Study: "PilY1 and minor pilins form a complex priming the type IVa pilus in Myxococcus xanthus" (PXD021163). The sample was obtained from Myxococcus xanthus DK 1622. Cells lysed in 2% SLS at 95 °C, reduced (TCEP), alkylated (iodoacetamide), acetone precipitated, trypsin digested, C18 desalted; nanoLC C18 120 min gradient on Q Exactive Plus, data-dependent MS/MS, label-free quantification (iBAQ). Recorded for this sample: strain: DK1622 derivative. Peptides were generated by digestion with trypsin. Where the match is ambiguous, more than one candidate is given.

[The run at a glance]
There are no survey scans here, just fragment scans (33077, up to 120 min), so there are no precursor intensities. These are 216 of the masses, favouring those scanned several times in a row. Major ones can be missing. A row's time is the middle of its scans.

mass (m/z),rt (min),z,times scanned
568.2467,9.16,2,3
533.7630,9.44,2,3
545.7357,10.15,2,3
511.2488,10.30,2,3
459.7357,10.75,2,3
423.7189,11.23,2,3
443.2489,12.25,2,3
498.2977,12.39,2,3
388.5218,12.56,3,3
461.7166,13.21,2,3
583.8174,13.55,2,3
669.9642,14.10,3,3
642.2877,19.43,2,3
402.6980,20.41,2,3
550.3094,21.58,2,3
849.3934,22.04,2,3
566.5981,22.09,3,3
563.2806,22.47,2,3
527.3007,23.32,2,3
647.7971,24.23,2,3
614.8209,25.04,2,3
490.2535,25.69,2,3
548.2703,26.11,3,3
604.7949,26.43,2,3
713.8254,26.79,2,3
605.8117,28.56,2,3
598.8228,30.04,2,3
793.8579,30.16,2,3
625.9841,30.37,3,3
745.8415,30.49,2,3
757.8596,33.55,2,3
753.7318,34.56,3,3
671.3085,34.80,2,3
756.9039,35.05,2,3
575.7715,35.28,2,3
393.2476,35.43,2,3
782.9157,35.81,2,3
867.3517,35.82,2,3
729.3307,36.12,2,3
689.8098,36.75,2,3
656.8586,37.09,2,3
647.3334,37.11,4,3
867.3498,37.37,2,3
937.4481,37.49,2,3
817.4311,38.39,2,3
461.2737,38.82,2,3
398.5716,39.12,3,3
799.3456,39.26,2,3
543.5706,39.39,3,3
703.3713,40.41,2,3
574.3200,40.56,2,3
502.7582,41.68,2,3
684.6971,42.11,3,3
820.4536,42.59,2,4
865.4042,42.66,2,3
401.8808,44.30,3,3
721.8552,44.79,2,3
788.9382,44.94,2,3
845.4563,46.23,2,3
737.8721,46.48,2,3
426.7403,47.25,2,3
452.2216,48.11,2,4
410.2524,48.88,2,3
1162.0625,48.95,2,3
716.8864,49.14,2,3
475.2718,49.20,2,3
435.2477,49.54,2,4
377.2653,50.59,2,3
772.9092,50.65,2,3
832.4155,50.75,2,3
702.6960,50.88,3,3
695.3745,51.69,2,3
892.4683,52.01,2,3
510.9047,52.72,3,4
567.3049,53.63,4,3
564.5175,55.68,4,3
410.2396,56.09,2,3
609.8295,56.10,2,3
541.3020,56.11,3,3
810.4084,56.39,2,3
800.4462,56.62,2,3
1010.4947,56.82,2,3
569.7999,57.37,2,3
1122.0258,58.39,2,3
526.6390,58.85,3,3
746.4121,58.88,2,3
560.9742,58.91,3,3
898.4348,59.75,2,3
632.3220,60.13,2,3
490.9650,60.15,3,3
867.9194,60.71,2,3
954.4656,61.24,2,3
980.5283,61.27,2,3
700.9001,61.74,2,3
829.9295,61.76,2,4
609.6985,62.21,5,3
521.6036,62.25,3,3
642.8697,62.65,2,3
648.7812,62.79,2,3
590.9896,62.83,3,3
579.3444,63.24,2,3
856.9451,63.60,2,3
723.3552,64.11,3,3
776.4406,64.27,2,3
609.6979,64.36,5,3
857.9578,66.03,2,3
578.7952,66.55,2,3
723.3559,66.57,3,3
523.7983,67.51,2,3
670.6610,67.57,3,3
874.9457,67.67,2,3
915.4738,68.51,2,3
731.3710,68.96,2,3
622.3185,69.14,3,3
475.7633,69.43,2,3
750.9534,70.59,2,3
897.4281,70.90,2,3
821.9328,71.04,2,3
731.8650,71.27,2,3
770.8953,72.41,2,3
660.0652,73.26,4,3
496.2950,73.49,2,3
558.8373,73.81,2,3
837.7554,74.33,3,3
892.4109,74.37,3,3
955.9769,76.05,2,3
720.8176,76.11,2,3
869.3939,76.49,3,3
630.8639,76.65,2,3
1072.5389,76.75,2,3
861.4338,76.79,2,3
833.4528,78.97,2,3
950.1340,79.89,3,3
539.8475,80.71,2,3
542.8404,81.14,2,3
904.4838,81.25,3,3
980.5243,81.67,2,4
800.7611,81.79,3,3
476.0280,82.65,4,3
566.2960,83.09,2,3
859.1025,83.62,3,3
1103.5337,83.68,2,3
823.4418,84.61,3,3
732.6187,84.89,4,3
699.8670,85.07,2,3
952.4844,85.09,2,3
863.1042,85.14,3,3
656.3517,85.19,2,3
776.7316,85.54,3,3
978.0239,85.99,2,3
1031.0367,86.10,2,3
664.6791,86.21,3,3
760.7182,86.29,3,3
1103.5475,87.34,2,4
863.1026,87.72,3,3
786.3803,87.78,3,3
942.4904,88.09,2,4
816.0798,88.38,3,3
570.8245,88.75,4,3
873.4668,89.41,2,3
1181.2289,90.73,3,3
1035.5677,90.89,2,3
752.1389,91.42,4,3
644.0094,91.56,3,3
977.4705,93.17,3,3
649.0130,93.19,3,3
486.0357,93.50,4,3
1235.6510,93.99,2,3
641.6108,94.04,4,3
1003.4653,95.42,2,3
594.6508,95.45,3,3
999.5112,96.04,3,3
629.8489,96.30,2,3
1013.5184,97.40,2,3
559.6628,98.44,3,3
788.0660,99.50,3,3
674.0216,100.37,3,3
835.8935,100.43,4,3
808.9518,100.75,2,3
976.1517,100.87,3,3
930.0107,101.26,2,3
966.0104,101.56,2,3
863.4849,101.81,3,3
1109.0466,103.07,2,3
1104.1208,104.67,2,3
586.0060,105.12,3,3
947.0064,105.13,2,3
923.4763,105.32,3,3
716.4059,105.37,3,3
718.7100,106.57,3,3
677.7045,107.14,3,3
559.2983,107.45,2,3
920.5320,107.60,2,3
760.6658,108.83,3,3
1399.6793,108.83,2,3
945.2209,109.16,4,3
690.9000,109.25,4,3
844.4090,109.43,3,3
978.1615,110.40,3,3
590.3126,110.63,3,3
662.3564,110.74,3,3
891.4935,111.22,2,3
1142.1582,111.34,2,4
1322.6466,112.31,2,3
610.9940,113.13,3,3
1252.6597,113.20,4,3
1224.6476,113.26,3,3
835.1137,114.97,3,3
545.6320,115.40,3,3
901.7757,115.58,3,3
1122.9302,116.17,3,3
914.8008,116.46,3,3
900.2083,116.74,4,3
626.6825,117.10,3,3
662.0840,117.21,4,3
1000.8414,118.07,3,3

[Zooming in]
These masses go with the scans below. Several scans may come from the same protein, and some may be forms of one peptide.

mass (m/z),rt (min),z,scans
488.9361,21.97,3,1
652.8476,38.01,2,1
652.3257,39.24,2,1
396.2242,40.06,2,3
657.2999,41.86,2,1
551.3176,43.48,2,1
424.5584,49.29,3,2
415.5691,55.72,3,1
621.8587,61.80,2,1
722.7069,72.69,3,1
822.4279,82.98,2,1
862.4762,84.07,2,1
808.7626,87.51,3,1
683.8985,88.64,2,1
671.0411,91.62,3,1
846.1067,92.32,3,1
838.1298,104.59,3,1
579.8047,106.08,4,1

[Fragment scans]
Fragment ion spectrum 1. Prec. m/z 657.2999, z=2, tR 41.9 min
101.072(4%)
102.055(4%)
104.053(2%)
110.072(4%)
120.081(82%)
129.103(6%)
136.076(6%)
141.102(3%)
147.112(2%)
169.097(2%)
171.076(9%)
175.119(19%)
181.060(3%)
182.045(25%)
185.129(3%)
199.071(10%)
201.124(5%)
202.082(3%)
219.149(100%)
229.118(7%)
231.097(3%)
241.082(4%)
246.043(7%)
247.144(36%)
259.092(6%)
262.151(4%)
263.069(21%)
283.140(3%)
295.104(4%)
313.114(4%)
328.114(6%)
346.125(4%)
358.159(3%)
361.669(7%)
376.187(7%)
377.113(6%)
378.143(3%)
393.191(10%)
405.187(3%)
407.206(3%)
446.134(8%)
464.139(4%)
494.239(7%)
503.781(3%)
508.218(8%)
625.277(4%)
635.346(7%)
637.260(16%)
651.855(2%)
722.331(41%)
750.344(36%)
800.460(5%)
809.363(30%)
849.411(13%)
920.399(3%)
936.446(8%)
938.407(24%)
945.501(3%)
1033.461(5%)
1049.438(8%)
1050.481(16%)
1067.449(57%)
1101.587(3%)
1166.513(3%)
Annotation: 102.055 is imm E, 104.053 is imm M, 120.081 is imm F, 175.119 is y1, 201.124 is internal VE-CO, 219.149 is a2, 229.118 is internal VE, 231.097 is internal EE-CO, 241.082 is internal EE-H2O, 247.144 is b2, 259.092 is internal EE, 328.114 is internal EES-H2O, 346.125 is internal EES, 358.159 is internal VEE, 361.669 is y6 2+, 376.187 is b3, 405.187 is y7 2+, 407.206 is y3, 494.239 is y4, 625.277 is y5, 722.331 is y6, 809.363 is y7, 920.399 is y8-H2O, 938.407 is y8, 1049.438 is y9-H2O, 1067.449 is y9, 1166.513 is y10
Interpretation: FVEESPMSTMR
Confidence: 99%
Close rivals: none
From: Uncharacterized protein (MXAN_1170, Q1DD43)
Likely co-fragmented peptide: DM(ox)NSVIEDMSR [z=2] - 262.151 is y2, 263.069 is b2, 377.113 is b3, 393.191 is y3, 508.218 is y4, 637.260 is y5, 750.344 is y6, 849.411 is y7, 936.446 is y8, 1050.481 is y9

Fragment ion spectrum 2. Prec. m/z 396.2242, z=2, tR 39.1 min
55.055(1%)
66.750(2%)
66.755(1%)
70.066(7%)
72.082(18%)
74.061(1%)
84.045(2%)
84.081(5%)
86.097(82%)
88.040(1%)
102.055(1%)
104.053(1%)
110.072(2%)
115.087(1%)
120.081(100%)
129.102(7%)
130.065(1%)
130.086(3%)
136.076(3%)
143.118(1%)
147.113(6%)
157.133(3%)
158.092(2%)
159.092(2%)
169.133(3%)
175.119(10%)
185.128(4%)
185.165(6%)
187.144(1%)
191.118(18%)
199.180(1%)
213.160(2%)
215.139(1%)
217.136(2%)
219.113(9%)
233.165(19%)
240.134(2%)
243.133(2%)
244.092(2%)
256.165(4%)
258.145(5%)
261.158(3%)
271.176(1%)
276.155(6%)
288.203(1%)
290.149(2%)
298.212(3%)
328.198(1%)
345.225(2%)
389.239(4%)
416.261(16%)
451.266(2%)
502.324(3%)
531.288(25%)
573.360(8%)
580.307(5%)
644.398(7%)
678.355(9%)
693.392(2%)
Annotation: 86.097 is imm L/I, 88.040 is imm D, 120.081 is imm F, 158.092 is y1-NH3, 175.119 is y1, 233.165 is a2, 244.092 is internal DAG, 261.158 is b2, 271.176 is y2-NH3, 288.203 is y2, 328.198 is y3-NH3, 345.225 is y3, 416.261 is y4, 531.288 is y5, 678.355 is y6
Interpretation: LFDAGIR
Confidence: 99%
Close rivals: none
From: Serine hydroxymethyltransferase-like domain-containing protein (MXAN_4593, Q1D3L2)
Likely co-fragmented peptide: FAALIEK [z=2] - 147.113 is y1, 219.113 is b2, 276.155 is y2, 290.149 is b3, 389.239 is y3, 502.324 is y4, 573.360 is y5, 644.398 is y6

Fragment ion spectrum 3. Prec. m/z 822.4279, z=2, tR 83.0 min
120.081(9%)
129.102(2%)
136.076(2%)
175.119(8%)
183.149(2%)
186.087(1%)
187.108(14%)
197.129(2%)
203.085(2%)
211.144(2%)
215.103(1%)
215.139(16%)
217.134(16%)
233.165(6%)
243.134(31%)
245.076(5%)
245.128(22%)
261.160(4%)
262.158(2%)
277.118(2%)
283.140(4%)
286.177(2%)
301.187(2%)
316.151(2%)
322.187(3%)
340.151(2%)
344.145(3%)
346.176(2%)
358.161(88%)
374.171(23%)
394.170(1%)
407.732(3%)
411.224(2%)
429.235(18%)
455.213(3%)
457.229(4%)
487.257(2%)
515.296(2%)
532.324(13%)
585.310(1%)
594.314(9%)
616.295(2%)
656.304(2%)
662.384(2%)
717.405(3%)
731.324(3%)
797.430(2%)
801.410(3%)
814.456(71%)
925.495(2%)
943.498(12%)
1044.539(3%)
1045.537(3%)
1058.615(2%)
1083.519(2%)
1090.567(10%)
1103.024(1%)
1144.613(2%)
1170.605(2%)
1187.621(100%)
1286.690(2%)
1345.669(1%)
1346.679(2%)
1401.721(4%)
Annotation: 120.081 is imm F, 175.119 is y1, 183.149 is internal PL-CO, 186.087 is internal GQ, 187.108 is internal DV-CO, 197.129 is internal VP, 211.144 is internal PL, 215.103 is internal DV, 215.139 is a2, 217.134 is internal PF-CO, 233.165 is internal LF-CO, 243.134 is b2, 245.076 is internal ED, 245.128 is internal PF, 261.160 is internal LF, 277.118 is internal FE, 283.140 is internal PGQ, 322.187 is y2, 340.151 is b3-H2O, 344.145 is internal EDV, 358.161 is b3, 374.171 is internal PFE, 407.732 is y7 2+, 429.235 is a4, 457.229 is b4, 515.296 is y4-NH3, 532.324 is y4, 585.310 is y10-H2O 2+, 594.314 is y10 2+, 656.304 is internal PFEPGQ, 717.405 is y6, 797.430 is y7-NH3, 814.456 is y7, 925.495 is y8-H2O, 943.498 is y8, 1090.567 is y9, 1187.621 is y10, 1286.690 is y11, 1401.721 is y12
Interpretation: LEDVPFEPGQPLFR
Confidence: 99%
Close rivals: none
From: Uncharacterized protein (MXAN_1170, Q1DD43)

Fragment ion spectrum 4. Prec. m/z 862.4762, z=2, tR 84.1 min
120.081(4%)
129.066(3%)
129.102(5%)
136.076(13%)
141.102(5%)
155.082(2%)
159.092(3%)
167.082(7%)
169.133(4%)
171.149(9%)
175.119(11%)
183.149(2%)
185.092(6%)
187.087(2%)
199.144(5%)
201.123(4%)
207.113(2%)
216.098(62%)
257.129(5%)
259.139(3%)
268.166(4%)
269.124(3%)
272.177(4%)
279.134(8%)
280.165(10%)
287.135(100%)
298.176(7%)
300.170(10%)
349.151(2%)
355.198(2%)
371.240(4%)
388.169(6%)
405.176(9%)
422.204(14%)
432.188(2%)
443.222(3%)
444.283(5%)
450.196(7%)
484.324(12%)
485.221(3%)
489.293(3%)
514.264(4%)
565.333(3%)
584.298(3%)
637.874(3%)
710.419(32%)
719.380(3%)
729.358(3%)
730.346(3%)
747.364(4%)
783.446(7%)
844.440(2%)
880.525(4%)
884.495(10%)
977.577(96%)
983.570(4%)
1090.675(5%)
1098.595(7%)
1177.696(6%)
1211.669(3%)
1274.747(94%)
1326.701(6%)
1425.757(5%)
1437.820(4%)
Annotation: 136.076 is imm Y, 155.082 is internal PG, 167.082 is internal PS-H2O, 175.119 is y1, 185.092 is internal PS, 201.123 is internal SL, 216.098 is b2, 259.139 is a3, 268.166 is internal LPG, 269.124 is b3-H2O, 280.165 is internal PSL-H2O, 287.135 is b3, 298.176 is internal PSL, 349.151 is internal NAY, 355.198 is internal SLPG, 422.204 is a4, 432.188 is b4-H2O, 450.196 is b4, 484.324 is y4, 489.293 is y9 2+, 565.333 is internal PSLPGI, 637.874 is y12 2+, 710.419 is y6, 729.358 is b7-H2O, 730.346 is b7-NH3, 747.364 is b7, 880.525 is y8, 977.577 is y9, 1177.696 is y11, 1274.747 is y12, 1437.820 is y13
Interpretation: TNAYPSLPGIPEPVLR
Confidence: 99%
Close rivals: none
From: Serine hydroxymethyltransferase-like domain-containing protein (MXAN_4593, Q1D3L2)

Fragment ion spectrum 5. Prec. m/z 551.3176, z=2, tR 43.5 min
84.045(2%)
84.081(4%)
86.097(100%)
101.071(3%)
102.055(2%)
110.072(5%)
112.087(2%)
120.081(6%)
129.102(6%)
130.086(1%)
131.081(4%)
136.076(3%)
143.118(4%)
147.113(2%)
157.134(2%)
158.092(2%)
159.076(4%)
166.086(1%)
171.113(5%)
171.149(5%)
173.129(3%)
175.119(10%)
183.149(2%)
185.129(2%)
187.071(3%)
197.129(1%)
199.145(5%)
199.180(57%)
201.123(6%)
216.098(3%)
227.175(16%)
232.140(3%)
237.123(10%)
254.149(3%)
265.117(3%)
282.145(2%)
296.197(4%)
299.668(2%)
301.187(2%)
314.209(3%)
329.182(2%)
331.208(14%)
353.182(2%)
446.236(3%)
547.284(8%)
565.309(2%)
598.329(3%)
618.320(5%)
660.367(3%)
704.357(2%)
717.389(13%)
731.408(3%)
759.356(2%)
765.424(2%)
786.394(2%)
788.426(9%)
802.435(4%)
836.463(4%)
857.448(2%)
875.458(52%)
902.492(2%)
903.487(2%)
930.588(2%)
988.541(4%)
Annotation: 86.097 is imm L/I, 112.087 is imm R-NH3, 131.081 is internal SA-CO, 143.118 is internal GL-CO, 158.092 is y1-NH3, 159.076 is internal SA, 171.113 is internal GL, 173.129 is internal IS-CO, 175.119 is y1, 199.180 is a2, 201.123 is internal IS, 216.098 is internal SAG, 227.175 is b2, 232.140 is y2, 296.197 is b3-H2O, 314.209 is b3, 329.182 is internal ISAG, 331.208 is y3, 446.236 is y4, 547.284 is y5, 660.367 is y6, 717.389 is y7, 788.426 is y8, 857.448 is y9-H2O, 875.458 is y9, 988.541 is y10
Interpretation: IISAGLTDVGR
Confidence: 99%
Close rivals: none
From: Serine/threonine protein phosphatase, 2C family (MXAN_5349, Q1D1H4)

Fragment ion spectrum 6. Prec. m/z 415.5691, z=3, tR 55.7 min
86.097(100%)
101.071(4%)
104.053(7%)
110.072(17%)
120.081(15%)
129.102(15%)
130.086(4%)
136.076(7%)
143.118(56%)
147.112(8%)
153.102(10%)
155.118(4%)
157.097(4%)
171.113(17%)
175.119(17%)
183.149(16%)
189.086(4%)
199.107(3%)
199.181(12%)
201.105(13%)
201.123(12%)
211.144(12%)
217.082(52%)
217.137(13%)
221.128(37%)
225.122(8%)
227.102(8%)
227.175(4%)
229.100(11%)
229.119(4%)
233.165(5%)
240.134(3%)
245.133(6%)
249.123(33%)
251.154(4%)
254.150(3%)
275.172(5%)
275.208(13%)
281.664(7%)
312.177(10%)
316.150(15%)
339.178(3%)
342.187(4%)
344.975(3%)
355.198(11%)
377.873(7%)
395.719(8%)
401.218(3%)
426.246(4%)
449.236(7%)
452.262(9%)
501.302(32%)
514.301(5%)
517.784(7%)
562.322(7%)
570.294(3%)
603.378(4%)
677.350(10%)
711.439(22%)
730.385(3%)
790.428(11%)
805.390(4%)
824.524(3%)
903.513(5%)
Annotation: 86.097 is imm L/I, 104.053 is imm M, 110.072 is imm H, 175.119 is y1, 183.149 is a2, 211.144 is b2, 225.122 is y3 2+, 281.664 is y4 2+, 312.177 is y2, 339.178 is y5 2+, 342.187 is b3, 377.873 is y9 3+, 395.719 is y6 2+, 449.236 is y3, 452.262 is y7 2+, 517.784 is y8 2+, 562.322 is y4, 570.294 is internal PMLLD, 677.350 is y5, 790.428 is y6, 903.513 is y7
Interpretation: LPMLLDLHHR
Confidence: 99%
Close rivals: none
From: Serine hydroxymethyltransferase-like domain-containing protein (MXAN_4593, Q1D3L2)

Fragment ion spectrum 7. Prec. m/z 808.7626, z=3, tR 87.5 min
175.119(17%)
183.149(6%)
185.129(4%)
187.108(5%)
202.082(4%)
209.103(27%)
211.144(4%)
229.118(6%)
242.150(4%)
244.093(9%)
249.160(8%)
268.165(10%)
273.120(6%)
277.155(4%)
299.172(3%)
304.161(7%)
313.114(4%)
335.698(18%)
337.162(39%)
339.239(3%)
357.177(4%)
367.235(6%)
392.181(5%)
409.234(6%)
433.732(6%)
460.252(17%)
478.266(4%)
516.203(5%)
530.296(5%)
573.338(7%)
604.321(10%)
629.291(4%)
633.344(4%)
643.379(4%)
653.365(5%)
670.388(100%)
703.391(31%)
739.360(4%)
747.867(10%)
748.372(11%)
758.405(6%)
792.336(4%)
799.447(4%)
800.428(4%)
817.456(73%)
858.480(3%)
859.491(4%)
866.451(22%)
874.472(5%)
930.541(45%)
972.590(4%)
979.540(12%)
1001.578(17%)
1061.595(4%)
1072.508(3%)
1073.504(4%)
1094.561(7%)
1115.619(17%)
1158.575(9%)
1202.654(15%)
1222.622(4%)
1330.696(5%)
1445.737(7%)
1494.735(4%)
Annotation: 175.119 is y1, 183.149 is internal PL-CO, 185.129 is internal AL, 202.082 is internal SN, 209.103 is b2, 211.144 is internal PL, 229.118 is internal ID, 244.093 is internal DQ, 249.160 is internal YI-CO, 268.165 is internal PGL, 273.120 is internal SNA, 277.155 is internal YI, 299.172 is internal NAL, 304.161 is y2, 335.698 is y6 2+, 337.162 is b3, 357.177 is internal IDQ, 367.235 is internal PGLV, 392.181 is internal YID, 409.234 is y7 2+, 433.732 is b8 2+, 460.252 is y4, 530.296 is internal PGLVY, 573.338 is y5, 604.321 is b6, 643.379 is internal PGLVYI, 653.365 is y6-NH3, 670.388 is y6, 703.391 is b7, 739.360 is b14-NH3 2+, 747.867 is b14 2+, 748.372 is b14 2+ isotope, 799.447 is y7-H2O, 800.428 is y7-NH3, 817.456 is y7, 866.451 is b8, 930.541 is y8, 979.540 is b9, 1001.578 is y9, 1094.561 is b10, 1115.619 is y10, 1202.654 is y11, 1222.622 is b11, 1445.737 is y13, 1494.735 is b14
Interpretation: AHQPGLVYIDQSNALFPLGVER
Confidence: 99%
Close rivals: none
From: Serine hydroxymethyltransferase-like domain-containing protein (MXAN_4593, Q1D3L2)

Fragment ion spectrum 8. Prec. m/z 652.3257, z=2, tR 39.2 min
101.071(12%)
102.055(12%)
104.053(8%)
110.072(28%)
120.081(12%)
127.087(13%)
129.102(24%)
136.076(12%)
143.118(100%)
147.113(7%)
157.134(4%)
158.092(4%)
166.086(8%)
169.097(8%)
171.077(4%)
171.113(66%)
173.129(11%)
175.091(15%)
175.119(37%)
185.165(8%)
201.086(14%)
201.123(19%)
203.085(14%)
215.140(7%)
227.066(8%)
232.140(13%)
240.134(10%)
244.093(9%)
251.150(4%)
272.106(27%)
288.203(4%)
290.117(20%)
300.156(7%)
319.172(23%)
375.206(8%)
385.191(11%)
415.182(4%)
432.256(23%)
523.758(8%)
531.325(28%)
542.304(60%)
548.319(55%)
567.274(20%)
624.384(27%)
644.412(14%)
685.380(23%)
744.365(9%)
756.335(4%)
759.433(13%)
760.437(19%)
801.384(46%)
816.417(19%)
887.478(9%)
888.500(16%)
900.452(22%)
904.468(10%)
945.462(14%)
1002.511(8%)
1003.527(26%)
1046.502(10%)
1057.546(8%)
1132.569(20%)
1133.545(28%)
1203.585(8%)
Annotation: 102.055 is imm E, 104.053 is imm M, 110.072 is imm H, 136.076 is imm Y, 143.118 is a2, 158.092 is y1-NH3, 171.113 is b2, 175.119 is y1, 240.134 is b3-H2O, 288.203 is y2, 523.758 is y8 2+, 548.319 is y4, 567.274 is y9 2+, 685.380 is y5, 756.335 is b7, 816.417 is y6, 945.462 is y7, 1046.502 is y8, 1133.545 is y9
Interpretation: GISTEMHPYLR
Confidence: 99%
Close rivals: none
From: Uncharacterized protein (MXAN_1170, Q1DD43)
Likely co-fragmented peptide: VAEDQDIVLSGR [z=2] - 232.140 is y2, 300.156 is b3, 319.172 is y3, 415.182 is b4, 432.256 is y4, 531.325 is y5, 644.412 is y6, 759.433 is y7

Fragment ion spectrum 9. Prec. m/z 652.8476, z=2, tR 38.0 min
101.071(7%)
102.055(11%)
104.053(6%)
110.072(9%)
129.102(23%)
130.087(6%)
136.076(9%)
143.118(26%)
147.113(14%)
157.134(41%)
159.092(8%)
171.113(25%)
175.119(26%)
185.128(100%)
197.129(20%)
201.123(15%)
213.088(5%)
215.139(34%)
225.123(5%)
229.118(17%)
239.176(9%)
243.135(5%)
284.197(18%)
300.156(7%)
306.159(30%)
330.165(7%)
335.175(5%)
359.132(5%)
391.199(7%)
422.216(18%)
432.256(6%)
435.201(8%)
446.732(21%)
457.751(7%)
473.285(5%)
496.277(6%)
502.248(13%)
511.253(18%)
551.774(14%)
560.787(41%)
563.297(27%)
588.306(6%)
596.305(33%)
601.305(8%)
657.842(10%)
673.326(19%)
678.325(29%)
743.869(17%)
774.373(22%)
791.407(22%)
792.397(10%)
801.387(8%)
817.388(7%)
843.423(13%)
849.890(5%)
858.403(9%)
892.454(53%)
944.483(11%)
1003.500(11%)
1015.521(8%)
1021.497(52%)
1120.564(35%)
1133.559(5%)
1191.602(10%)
Annotation: 102.055 is imm E, 104.053 is imm M, 143.118 is internal AV-CO, 157.134 is a2, 171.113 is internal AV, 175.119 is y1, 185.128 is b2, 197.129 is internal TI-H2O, 201.123 is internal VE-CO, 215.139 is internal TI, 229.118 is internal VE, 284.197 is b3, 300.156 is internal AVE, 306.159 is y2, 330.165 is internal VET, 435.201 is y3, 446.732 is y7 2+, 496.277 is b5-H2O, 502.248 is y8-H2O 2+, 511.253 is y8 2+, 560.787 is y9 2+, 563.297 is y4, 596.305 is y10 2+, 678.325 is y5, 791.407 is y6, 892.454 is y7, 1021.497 is y8, 1120.564 is y9, 1191.602 is y10
Interpretation: IAVETIDKEMR
Confidence: 99%
Close rivals: none
From: Serine/threonine protein phosphatase, 2C family (MXAN_5349, Q1D1H4)

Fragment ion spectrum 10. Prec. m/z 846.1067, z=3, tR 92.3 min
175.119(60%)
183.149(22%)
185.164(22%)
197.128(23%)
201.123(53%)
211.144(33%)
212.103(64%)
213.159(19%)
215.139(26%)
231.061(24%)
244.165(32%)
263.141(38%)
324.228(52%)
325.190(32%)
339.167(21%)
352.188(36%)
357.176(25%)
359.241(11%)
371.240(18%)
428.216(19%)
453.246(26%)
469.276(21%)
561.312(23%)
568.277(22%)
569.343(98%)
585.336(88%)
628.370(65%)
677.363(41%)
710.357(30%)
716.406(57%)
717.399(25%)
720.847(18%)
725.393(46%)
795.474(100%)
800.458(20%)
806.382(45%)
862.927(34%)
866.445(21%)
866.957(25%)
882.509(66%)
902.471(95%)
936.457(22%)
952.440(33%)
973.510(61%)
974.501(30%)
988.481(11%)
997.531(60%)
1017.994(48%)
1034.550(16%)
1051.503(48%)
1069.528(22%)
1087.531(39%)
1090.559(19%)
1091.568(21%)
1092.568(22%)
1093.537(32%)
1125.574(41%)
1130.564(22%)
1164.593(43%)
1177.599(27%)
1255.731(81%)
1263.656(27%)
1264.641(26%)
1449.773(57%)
Annotation: 175.119 is y1, 325.190 is internal PNL, 357.176 is internal LQD, 359.241 is y3, 453.246 is internal PNLQ, 568.277 is internal PNLQD, 585.336 is y5, 725.393 is y13 2+, 795.474 is y7, 882.509 is y8, 988.481 is b9, 997.531 is y9, 1069.528 is b10-H2O, 1087.531 is b10, 1125.574 is y10, 1449.773 is y13
Interpretation: EGKDNPFLSVPNLQDSPIPEALR
Confidence: 90%
Close rivals: none
From: Serine/threonine protein phosphatase, 2C family (MXAN_5349, Q1D1H4)

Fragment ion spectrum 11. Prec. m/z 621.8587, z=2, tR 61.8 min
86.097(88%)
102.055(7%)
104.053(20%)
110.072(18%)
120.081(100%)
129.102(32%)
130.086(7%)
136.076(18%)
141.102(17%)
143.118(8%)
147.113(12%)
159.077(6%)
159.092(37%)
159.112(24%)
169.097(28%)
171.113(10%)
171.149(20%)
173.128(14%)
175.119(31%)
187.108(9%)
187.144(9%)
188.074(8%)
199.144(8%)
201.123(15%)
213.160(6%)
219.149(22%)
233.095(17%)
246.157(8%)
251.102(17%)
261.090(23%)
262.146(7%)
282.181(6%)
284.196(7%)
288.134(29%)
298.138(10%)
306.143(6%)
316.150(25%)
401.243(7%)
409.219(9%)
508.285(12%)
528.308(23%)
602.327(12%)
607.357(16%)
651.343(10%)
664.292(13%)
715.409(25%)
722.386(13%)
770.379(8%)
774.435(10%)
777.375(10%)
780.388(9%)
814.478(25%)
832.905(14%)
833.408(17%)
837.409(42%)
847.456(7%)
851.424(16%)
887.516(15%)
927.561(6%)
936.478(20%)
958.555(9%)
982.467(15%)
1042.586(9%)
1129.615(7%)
Annotation: 86.097 is imm L/I, 102.055 is imm E, 173.128 is a2, 175.119 is y1, 201.123 is b2, 246.157 is y2, 298.138 is b3-H2O, 316.150 is b3, 528.308 is b5, 602.327 is y5, 715.409 is y6, 814.478 is y7, 927.561 is y8, 1042.586 is y9, 1129.615 is y10
Interpretation: LSDIVLQEVAR
Confidence: 99%
Close rivals: none
From: EcsC family protein (MXAN_6832, Q1CXC4)
Likely co-fragmented peptide: GTFVDDVVAYR [z=2] - 159.077 is b2, 306.143 is b3, 409.219 is y3, 508.285 is y4, 607.357 is y5, 722.386 is y6, 833.408 is b8, 837.409 is y7, 936.478 is y8

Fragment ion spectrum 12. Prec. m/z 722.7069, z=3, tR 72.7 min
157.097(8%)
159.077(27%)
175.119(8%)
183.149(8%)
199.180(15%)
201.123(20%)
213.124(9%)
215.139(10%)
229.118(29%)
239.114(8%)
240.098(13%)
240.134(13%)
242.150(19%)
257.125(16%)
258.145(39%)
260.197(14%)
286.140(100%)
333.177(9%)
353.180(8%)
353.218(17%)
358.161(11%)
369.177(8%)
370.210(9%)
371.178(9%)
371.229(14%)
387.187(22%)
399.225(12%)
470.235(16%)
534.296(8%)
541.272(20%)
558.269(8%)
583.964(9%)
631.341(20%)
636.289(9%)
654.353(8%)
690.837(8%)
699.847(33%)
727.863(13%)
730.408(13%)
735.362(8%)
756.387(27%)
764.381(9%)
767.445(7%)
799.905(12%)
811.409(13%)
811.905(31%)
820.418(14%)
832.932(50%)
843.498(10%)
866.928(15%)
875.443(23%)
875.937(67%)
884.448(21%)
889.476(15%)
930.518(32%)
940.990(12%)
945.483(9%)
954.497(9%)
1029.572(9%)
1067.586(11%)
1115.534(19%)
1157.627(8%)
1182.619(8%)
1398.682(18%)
Annotation: 201.123 is internal IS, 229.118 is internal DL, 242.150 is internal IQ, 257.125 is internal QQ, 258.145 is a3, 260.197 is y2, 286.140 is b3, 370.210 is internal IQQ, 371.229 is y3-NH3, 399.225 is b4, 534.296 is y9 2+, 631.341 is y5, 690.837 is y12-H2O 2+, 699.847 is y12 2+, 730.408 is y6, 756.387 is y13 2+, 811.409 is y14-H2O 2+, 811.905 is y14-NH3 2+, 820.418 is y14 2+, 843.498 is y7, 875.443 is y15-H2O 2+, 875.937 is y15-NH3 2+, 884.448 is y15 2+, 930.518 is y8, 940.990 is y16 2+, 1067.586 is y9, 1182.619 is y10, 1398.682 is y12
Interpretation: GDLIQQISEDHSLVNEQIK
Confidence: 99%
Close rivals: none
From: Serine/threonine protein phosphatase, 2C family (MXAN_5349, Q1D1H4)

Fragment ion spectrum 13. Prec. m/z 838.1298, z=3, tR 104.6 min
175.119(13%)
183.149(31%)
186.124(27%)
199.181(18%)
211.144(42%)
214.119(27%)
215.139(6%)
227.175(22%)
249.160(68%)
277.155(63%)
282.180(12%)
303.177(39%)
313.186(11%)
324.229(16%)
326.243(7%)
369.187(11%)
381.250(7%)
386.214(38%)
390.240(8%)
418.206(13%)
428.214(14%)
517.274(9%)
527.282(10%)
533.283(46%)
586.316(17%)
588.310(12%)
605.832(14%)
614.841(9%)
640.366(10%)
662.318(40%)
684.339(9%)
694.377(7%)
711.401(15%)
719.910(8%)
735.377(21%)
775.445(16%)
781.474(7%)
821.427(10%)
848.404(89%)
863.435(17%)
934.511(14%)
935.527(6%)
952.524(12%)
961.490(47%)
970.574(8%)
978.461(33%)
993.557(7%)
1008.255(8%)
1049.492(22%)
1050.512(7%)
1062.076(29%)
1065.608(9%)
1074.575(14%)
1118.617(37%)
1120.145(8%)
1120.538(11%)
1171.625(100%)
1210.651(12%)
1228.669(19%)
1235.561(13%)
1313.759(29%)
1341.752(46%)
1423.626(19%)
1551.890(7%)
Annotation: 175.119 is y1, 183.149 is internal LP-CO, 199.181 is internal LI-CO, 211.144 is internal LP, 215.139 is internal IT, 227.175 is internal LI, 249.160 is a2, 277.155 is b2, 324.229 is internal LPL, 369.187 is y4-NH3, 386.214 is y4, 390.240 is b3, 533.283 is y5, 586.316 is y10 2+, 605.832 is b11-H2O 2+, 614.841 is b11 2+, 719.910 is b13 2+, 775.445 is b6, 848.404 is y7, 952.524 is b8-NH3, 961.490 is y8, 1062.076 is y19 2+, 1074.575 is y9, 1118.617 is y20 2+, 1171.625 is y10, 1210.651 is b11-H2O, 1228.669 is b11, 1313.759 is a12, 1341.752 is b12, 1551.890 is b14
Interpretation: YLITQRPPTASLPLLWEFPGGR
Confidence: 99%
Close rivals: none
From: 8-oxo-dGTP diphosphatase (MXAN_4335, Q1D4B4)
Likely co-fragmented peptide: NVVDVLAPALVGMDAADQFAVDQR [z=3] - 214.119 is b2, 303.177 is y2, 313.186 is b3, 418.206 is y3, 428.214 is b4, 517.274 is y4, 527.282 is b5, 588.310 is y5, 640.366 is b6, 711.401 is b7, 735.377 is y6, 863.435 is y7, 978.461 is y8, 1120.538 is y10, 1235.561 is y11, 1423.626 is y13

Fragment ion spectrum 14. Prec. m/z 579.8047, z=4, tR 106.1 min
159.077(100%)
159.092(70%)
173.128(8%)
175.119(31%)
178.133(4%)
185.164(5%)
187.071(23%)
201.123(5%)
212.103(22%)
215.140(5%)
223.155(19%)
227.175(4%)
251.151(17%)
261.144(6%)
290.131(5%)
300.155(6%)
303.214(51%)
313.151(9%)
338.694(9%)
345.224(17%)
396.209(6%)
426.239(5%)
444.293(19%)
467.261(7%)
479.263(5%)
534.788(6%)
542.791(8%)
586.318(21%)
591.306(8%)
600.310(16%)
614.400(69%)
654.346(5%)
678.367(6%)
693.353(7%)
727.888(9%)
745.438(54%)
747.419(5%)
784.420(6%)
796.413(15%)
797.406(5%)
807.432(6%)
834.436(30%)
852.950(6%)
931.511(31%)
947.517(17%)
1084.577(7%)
Annotation: 159.077 is a2, 159.092 is imm W, 175.119 is y1, 187.071 is b2, 212.103 is internal PN, 215.140 is internal TL, 223.155 is internal LH-CO, 227.175 is internal LL, 251.151 is internal LH, 300.155 is internal IDA, 313.151 is internal PNT, 345.224 is y3, 444.293 is y4, 479.263 is b9-H2O 2+, 534.788 is y9 2+, 614.400 is y6, 678.367 is y18 3+, 693.353 is b13 2+, 727.888 is y13 2+, 745.438 is y7, 796.413 is y14 2+, 852.950 is y15 2+, 931.511 is y8
Interpretation: DAPNTLLHIDASHWMGLVLGR
Confidence: 99%
Close rivals: none
From: Serine hydroxymethyltransferase-like domain-containing protein (MXAN_4593, Q1D3L2)

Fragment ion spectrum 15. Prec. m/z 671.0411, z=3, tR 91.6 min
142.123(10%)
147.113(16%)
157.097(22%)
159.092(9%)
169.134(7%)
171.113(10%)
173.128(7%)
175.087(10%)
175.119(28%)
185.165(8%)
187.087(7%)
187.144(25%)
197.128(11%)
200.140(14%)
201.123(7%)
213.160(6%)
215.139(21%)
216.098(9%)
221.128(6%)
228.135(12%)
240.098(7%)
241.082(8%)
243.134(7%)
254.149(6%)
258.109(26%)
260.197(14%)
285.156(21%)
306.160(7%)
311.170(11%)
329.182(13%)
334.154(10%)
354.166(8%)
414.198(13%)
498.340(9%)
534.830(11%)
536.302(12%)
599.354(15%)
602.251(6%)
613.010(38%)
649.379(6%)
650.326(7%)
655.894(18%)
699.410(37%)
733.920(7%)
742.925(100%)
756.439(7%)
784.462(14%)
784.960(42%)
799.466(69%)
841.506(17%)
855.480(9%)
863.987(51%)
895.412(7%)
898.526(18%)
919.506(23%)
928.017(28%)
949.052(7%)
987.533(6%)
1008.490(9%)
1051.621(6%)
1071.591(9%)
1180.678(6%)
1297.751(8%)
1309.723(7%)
Annotation: 157.097 is b2, 173.128 is internal LS-CO, 175.119 is y1, 200.140 is internal VQ-CO, 201.123 is internal LS, 215.139 is internal EL-CO, 228.135 is internal VQ, 240.098 is internal QE-H2O, 243.134 is internal EL, 258.109 is internal QE, 285.156 is b3, 414.198 is b4, 498.340 is y4, 534.830 is y9 2+, 599.354 is y10 2+, 655.894 is y11 2+, 699.410 is y12 2+, 733.920 is y13-H2O 2+, 742.925 is y13 2+, 799.466 is y14 2+, 855.480 is y15-NH3 2+, 863.987 is y15 2+, 919.506 is y16-NH3 2+, 928.017 is y16 2+, 1051.621 is y9-NH3, 1180.678 is y10-NH3
Interpretation: GVQELSSLETELARPLLR
Confidence: 90%
Close rivals: none
From: Serine hydroxymethyltransferase-like domain-containing protein (MXAN_4593, Q1D3L2)

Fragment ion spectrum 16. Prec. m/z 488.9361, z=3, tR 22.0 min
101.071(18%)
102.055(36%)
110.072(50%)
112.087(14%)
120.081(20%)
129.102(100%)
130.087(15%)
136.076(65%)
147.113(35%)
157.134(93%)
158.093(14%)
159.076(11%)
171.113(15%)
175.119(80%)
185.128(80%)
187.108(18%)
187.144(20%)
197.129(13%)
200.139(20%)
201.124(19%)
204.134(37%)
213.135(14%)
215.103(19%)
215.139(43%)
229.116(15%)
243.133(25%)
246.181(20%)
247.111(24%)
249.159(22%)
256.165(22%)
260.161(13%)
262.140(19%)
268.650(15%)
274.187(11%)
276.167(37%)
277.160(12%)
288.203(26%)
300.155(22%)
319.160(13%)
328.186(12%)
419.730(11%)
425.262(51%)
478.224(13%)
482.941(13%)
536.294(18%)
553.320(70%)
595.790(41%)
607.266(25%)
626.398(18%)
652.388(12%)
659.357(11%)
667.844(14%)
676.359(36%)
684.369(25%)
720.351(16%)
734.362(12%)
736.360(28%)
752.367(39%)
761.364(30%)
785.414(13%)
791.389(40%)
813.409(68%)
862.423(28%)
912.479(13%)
Annotation: 101.071 is imm Q, 102.055 is imm E, 110.072 is imm H, 112.087 is imm R-NH3, 158.093 is y1-NH3, 175.119 is y1, 201.124 is b2, 213.135 is y3 2+, 268.650 is y4-NH3 2+, 288.203 is y2, 425.262 is y3, 536.294 is y4-NH3, 553.320 is y4, 652.388 is y5, 667.844 is y11-NH3 2+, 676.359 is y11 2+, 684.369 is b6, 785.414 is a7, 813.409 is b7, 912.479 is b8
Interpretation: LSRPTEEVQHLR
Confidence: 99%
Close rivals: none
From: 8-oxo-dGTP diphosphatase (MXAN_4335, Q1D4B4)

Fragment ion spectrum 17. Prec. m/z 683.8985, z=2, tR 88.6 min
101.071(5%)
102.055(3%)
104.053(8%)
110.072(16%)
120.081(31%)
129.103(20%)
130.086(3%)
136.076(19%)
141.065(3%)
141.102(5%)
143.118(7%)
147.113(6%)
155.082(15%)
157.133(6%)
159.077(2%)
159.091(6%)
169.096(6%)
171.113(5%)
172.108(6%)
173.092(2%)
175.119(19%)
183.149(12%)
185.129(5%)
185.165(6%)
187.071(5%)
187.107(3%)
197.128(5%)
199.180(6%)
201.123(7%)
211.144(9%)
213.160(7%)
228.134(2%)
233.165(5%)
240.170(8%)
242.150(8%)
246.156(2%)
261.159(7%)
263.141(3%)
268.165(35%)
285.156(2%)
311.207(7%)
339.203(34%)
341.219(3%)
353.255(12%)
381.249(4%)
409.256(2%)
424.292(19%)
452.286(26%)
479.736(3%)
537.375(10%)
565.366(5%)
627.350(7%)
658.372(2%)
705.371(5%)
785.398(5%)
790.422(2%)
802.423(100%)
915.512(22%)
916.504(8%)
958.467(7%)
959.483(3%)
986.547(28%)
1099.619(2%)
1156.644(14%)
Annotation: 143.118 is internal GL-CO, 155.082 is internal PG, 157.133 is internal LA-CO, 171.113 is internal GL, 175.119 is y1, 183.149 is a2, 185.129 is internal LA, 211.144 is b2, 240.170 is a3, 242.150 is internal GLA, 268.165 is b3, 339.203 is internal PGLA, 353.255 is a4, 381.249 is b4, 424.292 is a5, 452.286 is b5, 537.375 is a6, 565.366 is b6, 627.350 is y12 2+, 705.371 is y6, 785.398 is y7-NH3, 802.423 is y7, 915.512 is y8, 986.547 is y9, 1099.619 is y10, 1156.644 is y11
Interpretation: LPGLALPSGLC(cam)IR
Confidence: 99%
Close rivals: none
From: Acetyltransferase, GNAT family (MXAN_1237, Q1DCX7)

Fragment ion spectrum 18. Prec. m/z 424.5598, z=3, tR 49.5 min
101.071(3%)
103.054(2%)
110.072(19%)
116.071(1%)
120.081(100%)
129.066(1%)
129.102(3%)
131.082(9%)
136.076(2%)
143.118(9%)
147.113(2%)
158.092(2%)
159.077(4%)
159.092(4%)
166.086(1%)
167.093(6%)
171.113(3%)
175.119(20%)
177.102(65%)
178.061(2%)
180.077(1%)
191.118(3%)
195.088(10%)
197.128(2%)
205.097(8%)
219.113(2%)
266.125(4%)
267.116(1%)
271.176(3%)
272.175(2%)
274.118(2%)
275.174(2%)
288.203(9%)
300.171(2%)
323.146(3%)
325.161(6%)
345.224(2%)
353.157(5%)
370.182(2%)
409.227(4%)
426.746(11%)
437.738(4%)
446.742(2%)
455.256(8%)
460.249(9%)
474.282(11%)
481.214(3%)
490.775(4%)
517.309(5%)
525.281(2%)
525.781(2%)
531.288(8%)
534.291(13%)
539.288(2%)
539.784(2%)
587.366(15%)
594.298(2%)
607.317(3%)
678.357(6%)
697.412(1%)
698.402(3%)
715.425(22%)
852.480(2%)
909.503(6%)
Annotation: 101.071 is imm Q, 110.072 is imm H, 120.081 is imm F, 129.066 is internal AG, 131.082 is internal SA-CO, 158.092 is y1-NH3, 159.077 is internal SA, 159.092 is imm W, 167.093 is internal GH-CO, 175.119 is y1, 177.102 is a2, 195.088 is internal GH, 205.097 is b2, 266.125 is internal HQ, 271.176 is y2-NH3, 272.175 is internal LW-CO, 274.118 is b3-H2O, 288.203 is y2, 300.171 is internal LW, 323.146 is internal GHQ, 353.157 is internal SAGH, 426.746 is y6 2+, 446.742 is y7-NH3 2+, 455.256 is y7 2+, 474.282 is y3, 490.775 is y8 2+, 525.281 is y9-H2O 2+, 525.781 is y9-NH3 2+, 534.291 is y9 2+, 587.366 is y4, 698.402 is y5-NH3, 715.425 is y5, 852.480 is y6, 909.503 is y7
Interpretation: GFSAGHQLWIR
Confidence: 99%
Close rivals: none
From: Serine hydroxymethyltransferase-like domain-containing protein (MXAN_4593, Q1D3L2)

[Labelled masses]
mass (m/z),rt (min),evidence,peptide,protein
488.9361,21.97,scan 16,LSRPTEEVQHLR,8-oxo-dGTP diphosphatase (Q1D4B4)
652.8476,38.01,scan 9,IAVETIDKEMR,"Serine/threonine protein phosphatase, 2C family (Q1D1H4)"
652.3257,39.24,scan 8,GISTEMHPYLR,Uncharacterized protein (Q1DD43)
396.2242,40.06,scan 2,LFDAGIR,Serine hydroxymethyltransferase-like domain-containing protein (Q1D3L2)
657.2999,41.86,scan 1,FVEESPMSTMR,Uncharacterized protein (Q1DD43)
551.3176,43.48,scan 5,IISAGLTDVGR,"Serine/threonine protein phosphatase, 2C family (Q1D1H4)"
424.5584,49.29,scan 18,GFSAGHQLWIR,Serine hydroxymethyltransferase-like domain-containing protein (Q1D3L2)
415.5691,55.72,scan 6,LPMLLDLHHR,Serine hydroxymethyltransferase-like domain-containing protein (Q1D3L2)
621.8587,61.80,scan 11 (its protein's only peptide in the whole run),LSDIVLQEVAR,EcsC family protein (Q1CXC4) (rests on one peptide)
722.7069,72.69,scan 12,GDLIQQISEDHSLVNEQIK,"Serine/threonine protein phosphatase, 2C family (Q1D1H4)"
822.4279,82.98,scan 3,LEDVPFEPGQPLFR,Uncharacterized protein (Q1DD43)
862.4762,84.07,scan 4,TNAYPSLPGIPEPVLR,Serine hydroxymethyltransferase-like domain-containing protein (Q1D3L2)
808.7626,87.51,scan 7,AHQPGLVYIDQSNALFPLGVER,Serine hydroxymethyltransferase-like domain-containing protein (Q1D3L2)
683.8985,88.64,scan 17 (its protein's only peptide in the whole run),LPGLALPSGLC(cam)IR,"Acetyltransferase, GNAT family (Q1DCX7) (rests on one peptide)"
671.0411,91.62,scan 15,GVQELSSLETELARPLLR,Serine hydroxymethyltransferase-like domain-containing protein (Q1D3L2)
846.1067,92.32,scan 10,EGKDNPFLSVPNLQDSPIPEALR,"Serine/threonine protein phosphatase, 2C family (Q1D1H4)"
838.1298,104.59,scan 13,YLITQRPPTASLPLLWEFPGGR,8-oxo-dGTP diphosphatase (Q1D4B4)
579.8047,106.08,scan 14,DAPNTLLHIDASHWMGLVLGR,Serine hydroxymethyltransferase-like domain-containing protein (Q1D3L2)

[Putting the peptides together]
- Scans 1, 3 and 8: 3 peptides of Uncharacterized protein (MXAN_1170, Q1DD43). These scans cover residues 6-16, 26-39 and 66-76 of its 141 residues.
- Scans 2, 4, 6, 7, 14, 15 and 18: 7 peptides of Serine hydroxymethyltransferase-like domain-containing protein (MXAN_4593, Q1D3L2). These scans cover residues 59-68, 84-101, 181-202, 210-230, 332-342 and 357-379 of its 456 residues.
- Scans 5, 9, 10 and 12: 4 peptides of Serine/threonine protein phosphatase, 2C family (MXAN_5349, Q1D1H4). These scans cover residues 15-25, 61-71, 75-97 and 149-167 of its 265 residues.
- Scans 13 and 16: 2 peptides of 8-oxo-dGTP diphosphatase (MXAN_4335, Q1D4B4). These scans cover residues 20-41 and 91-102 of its 135 residues.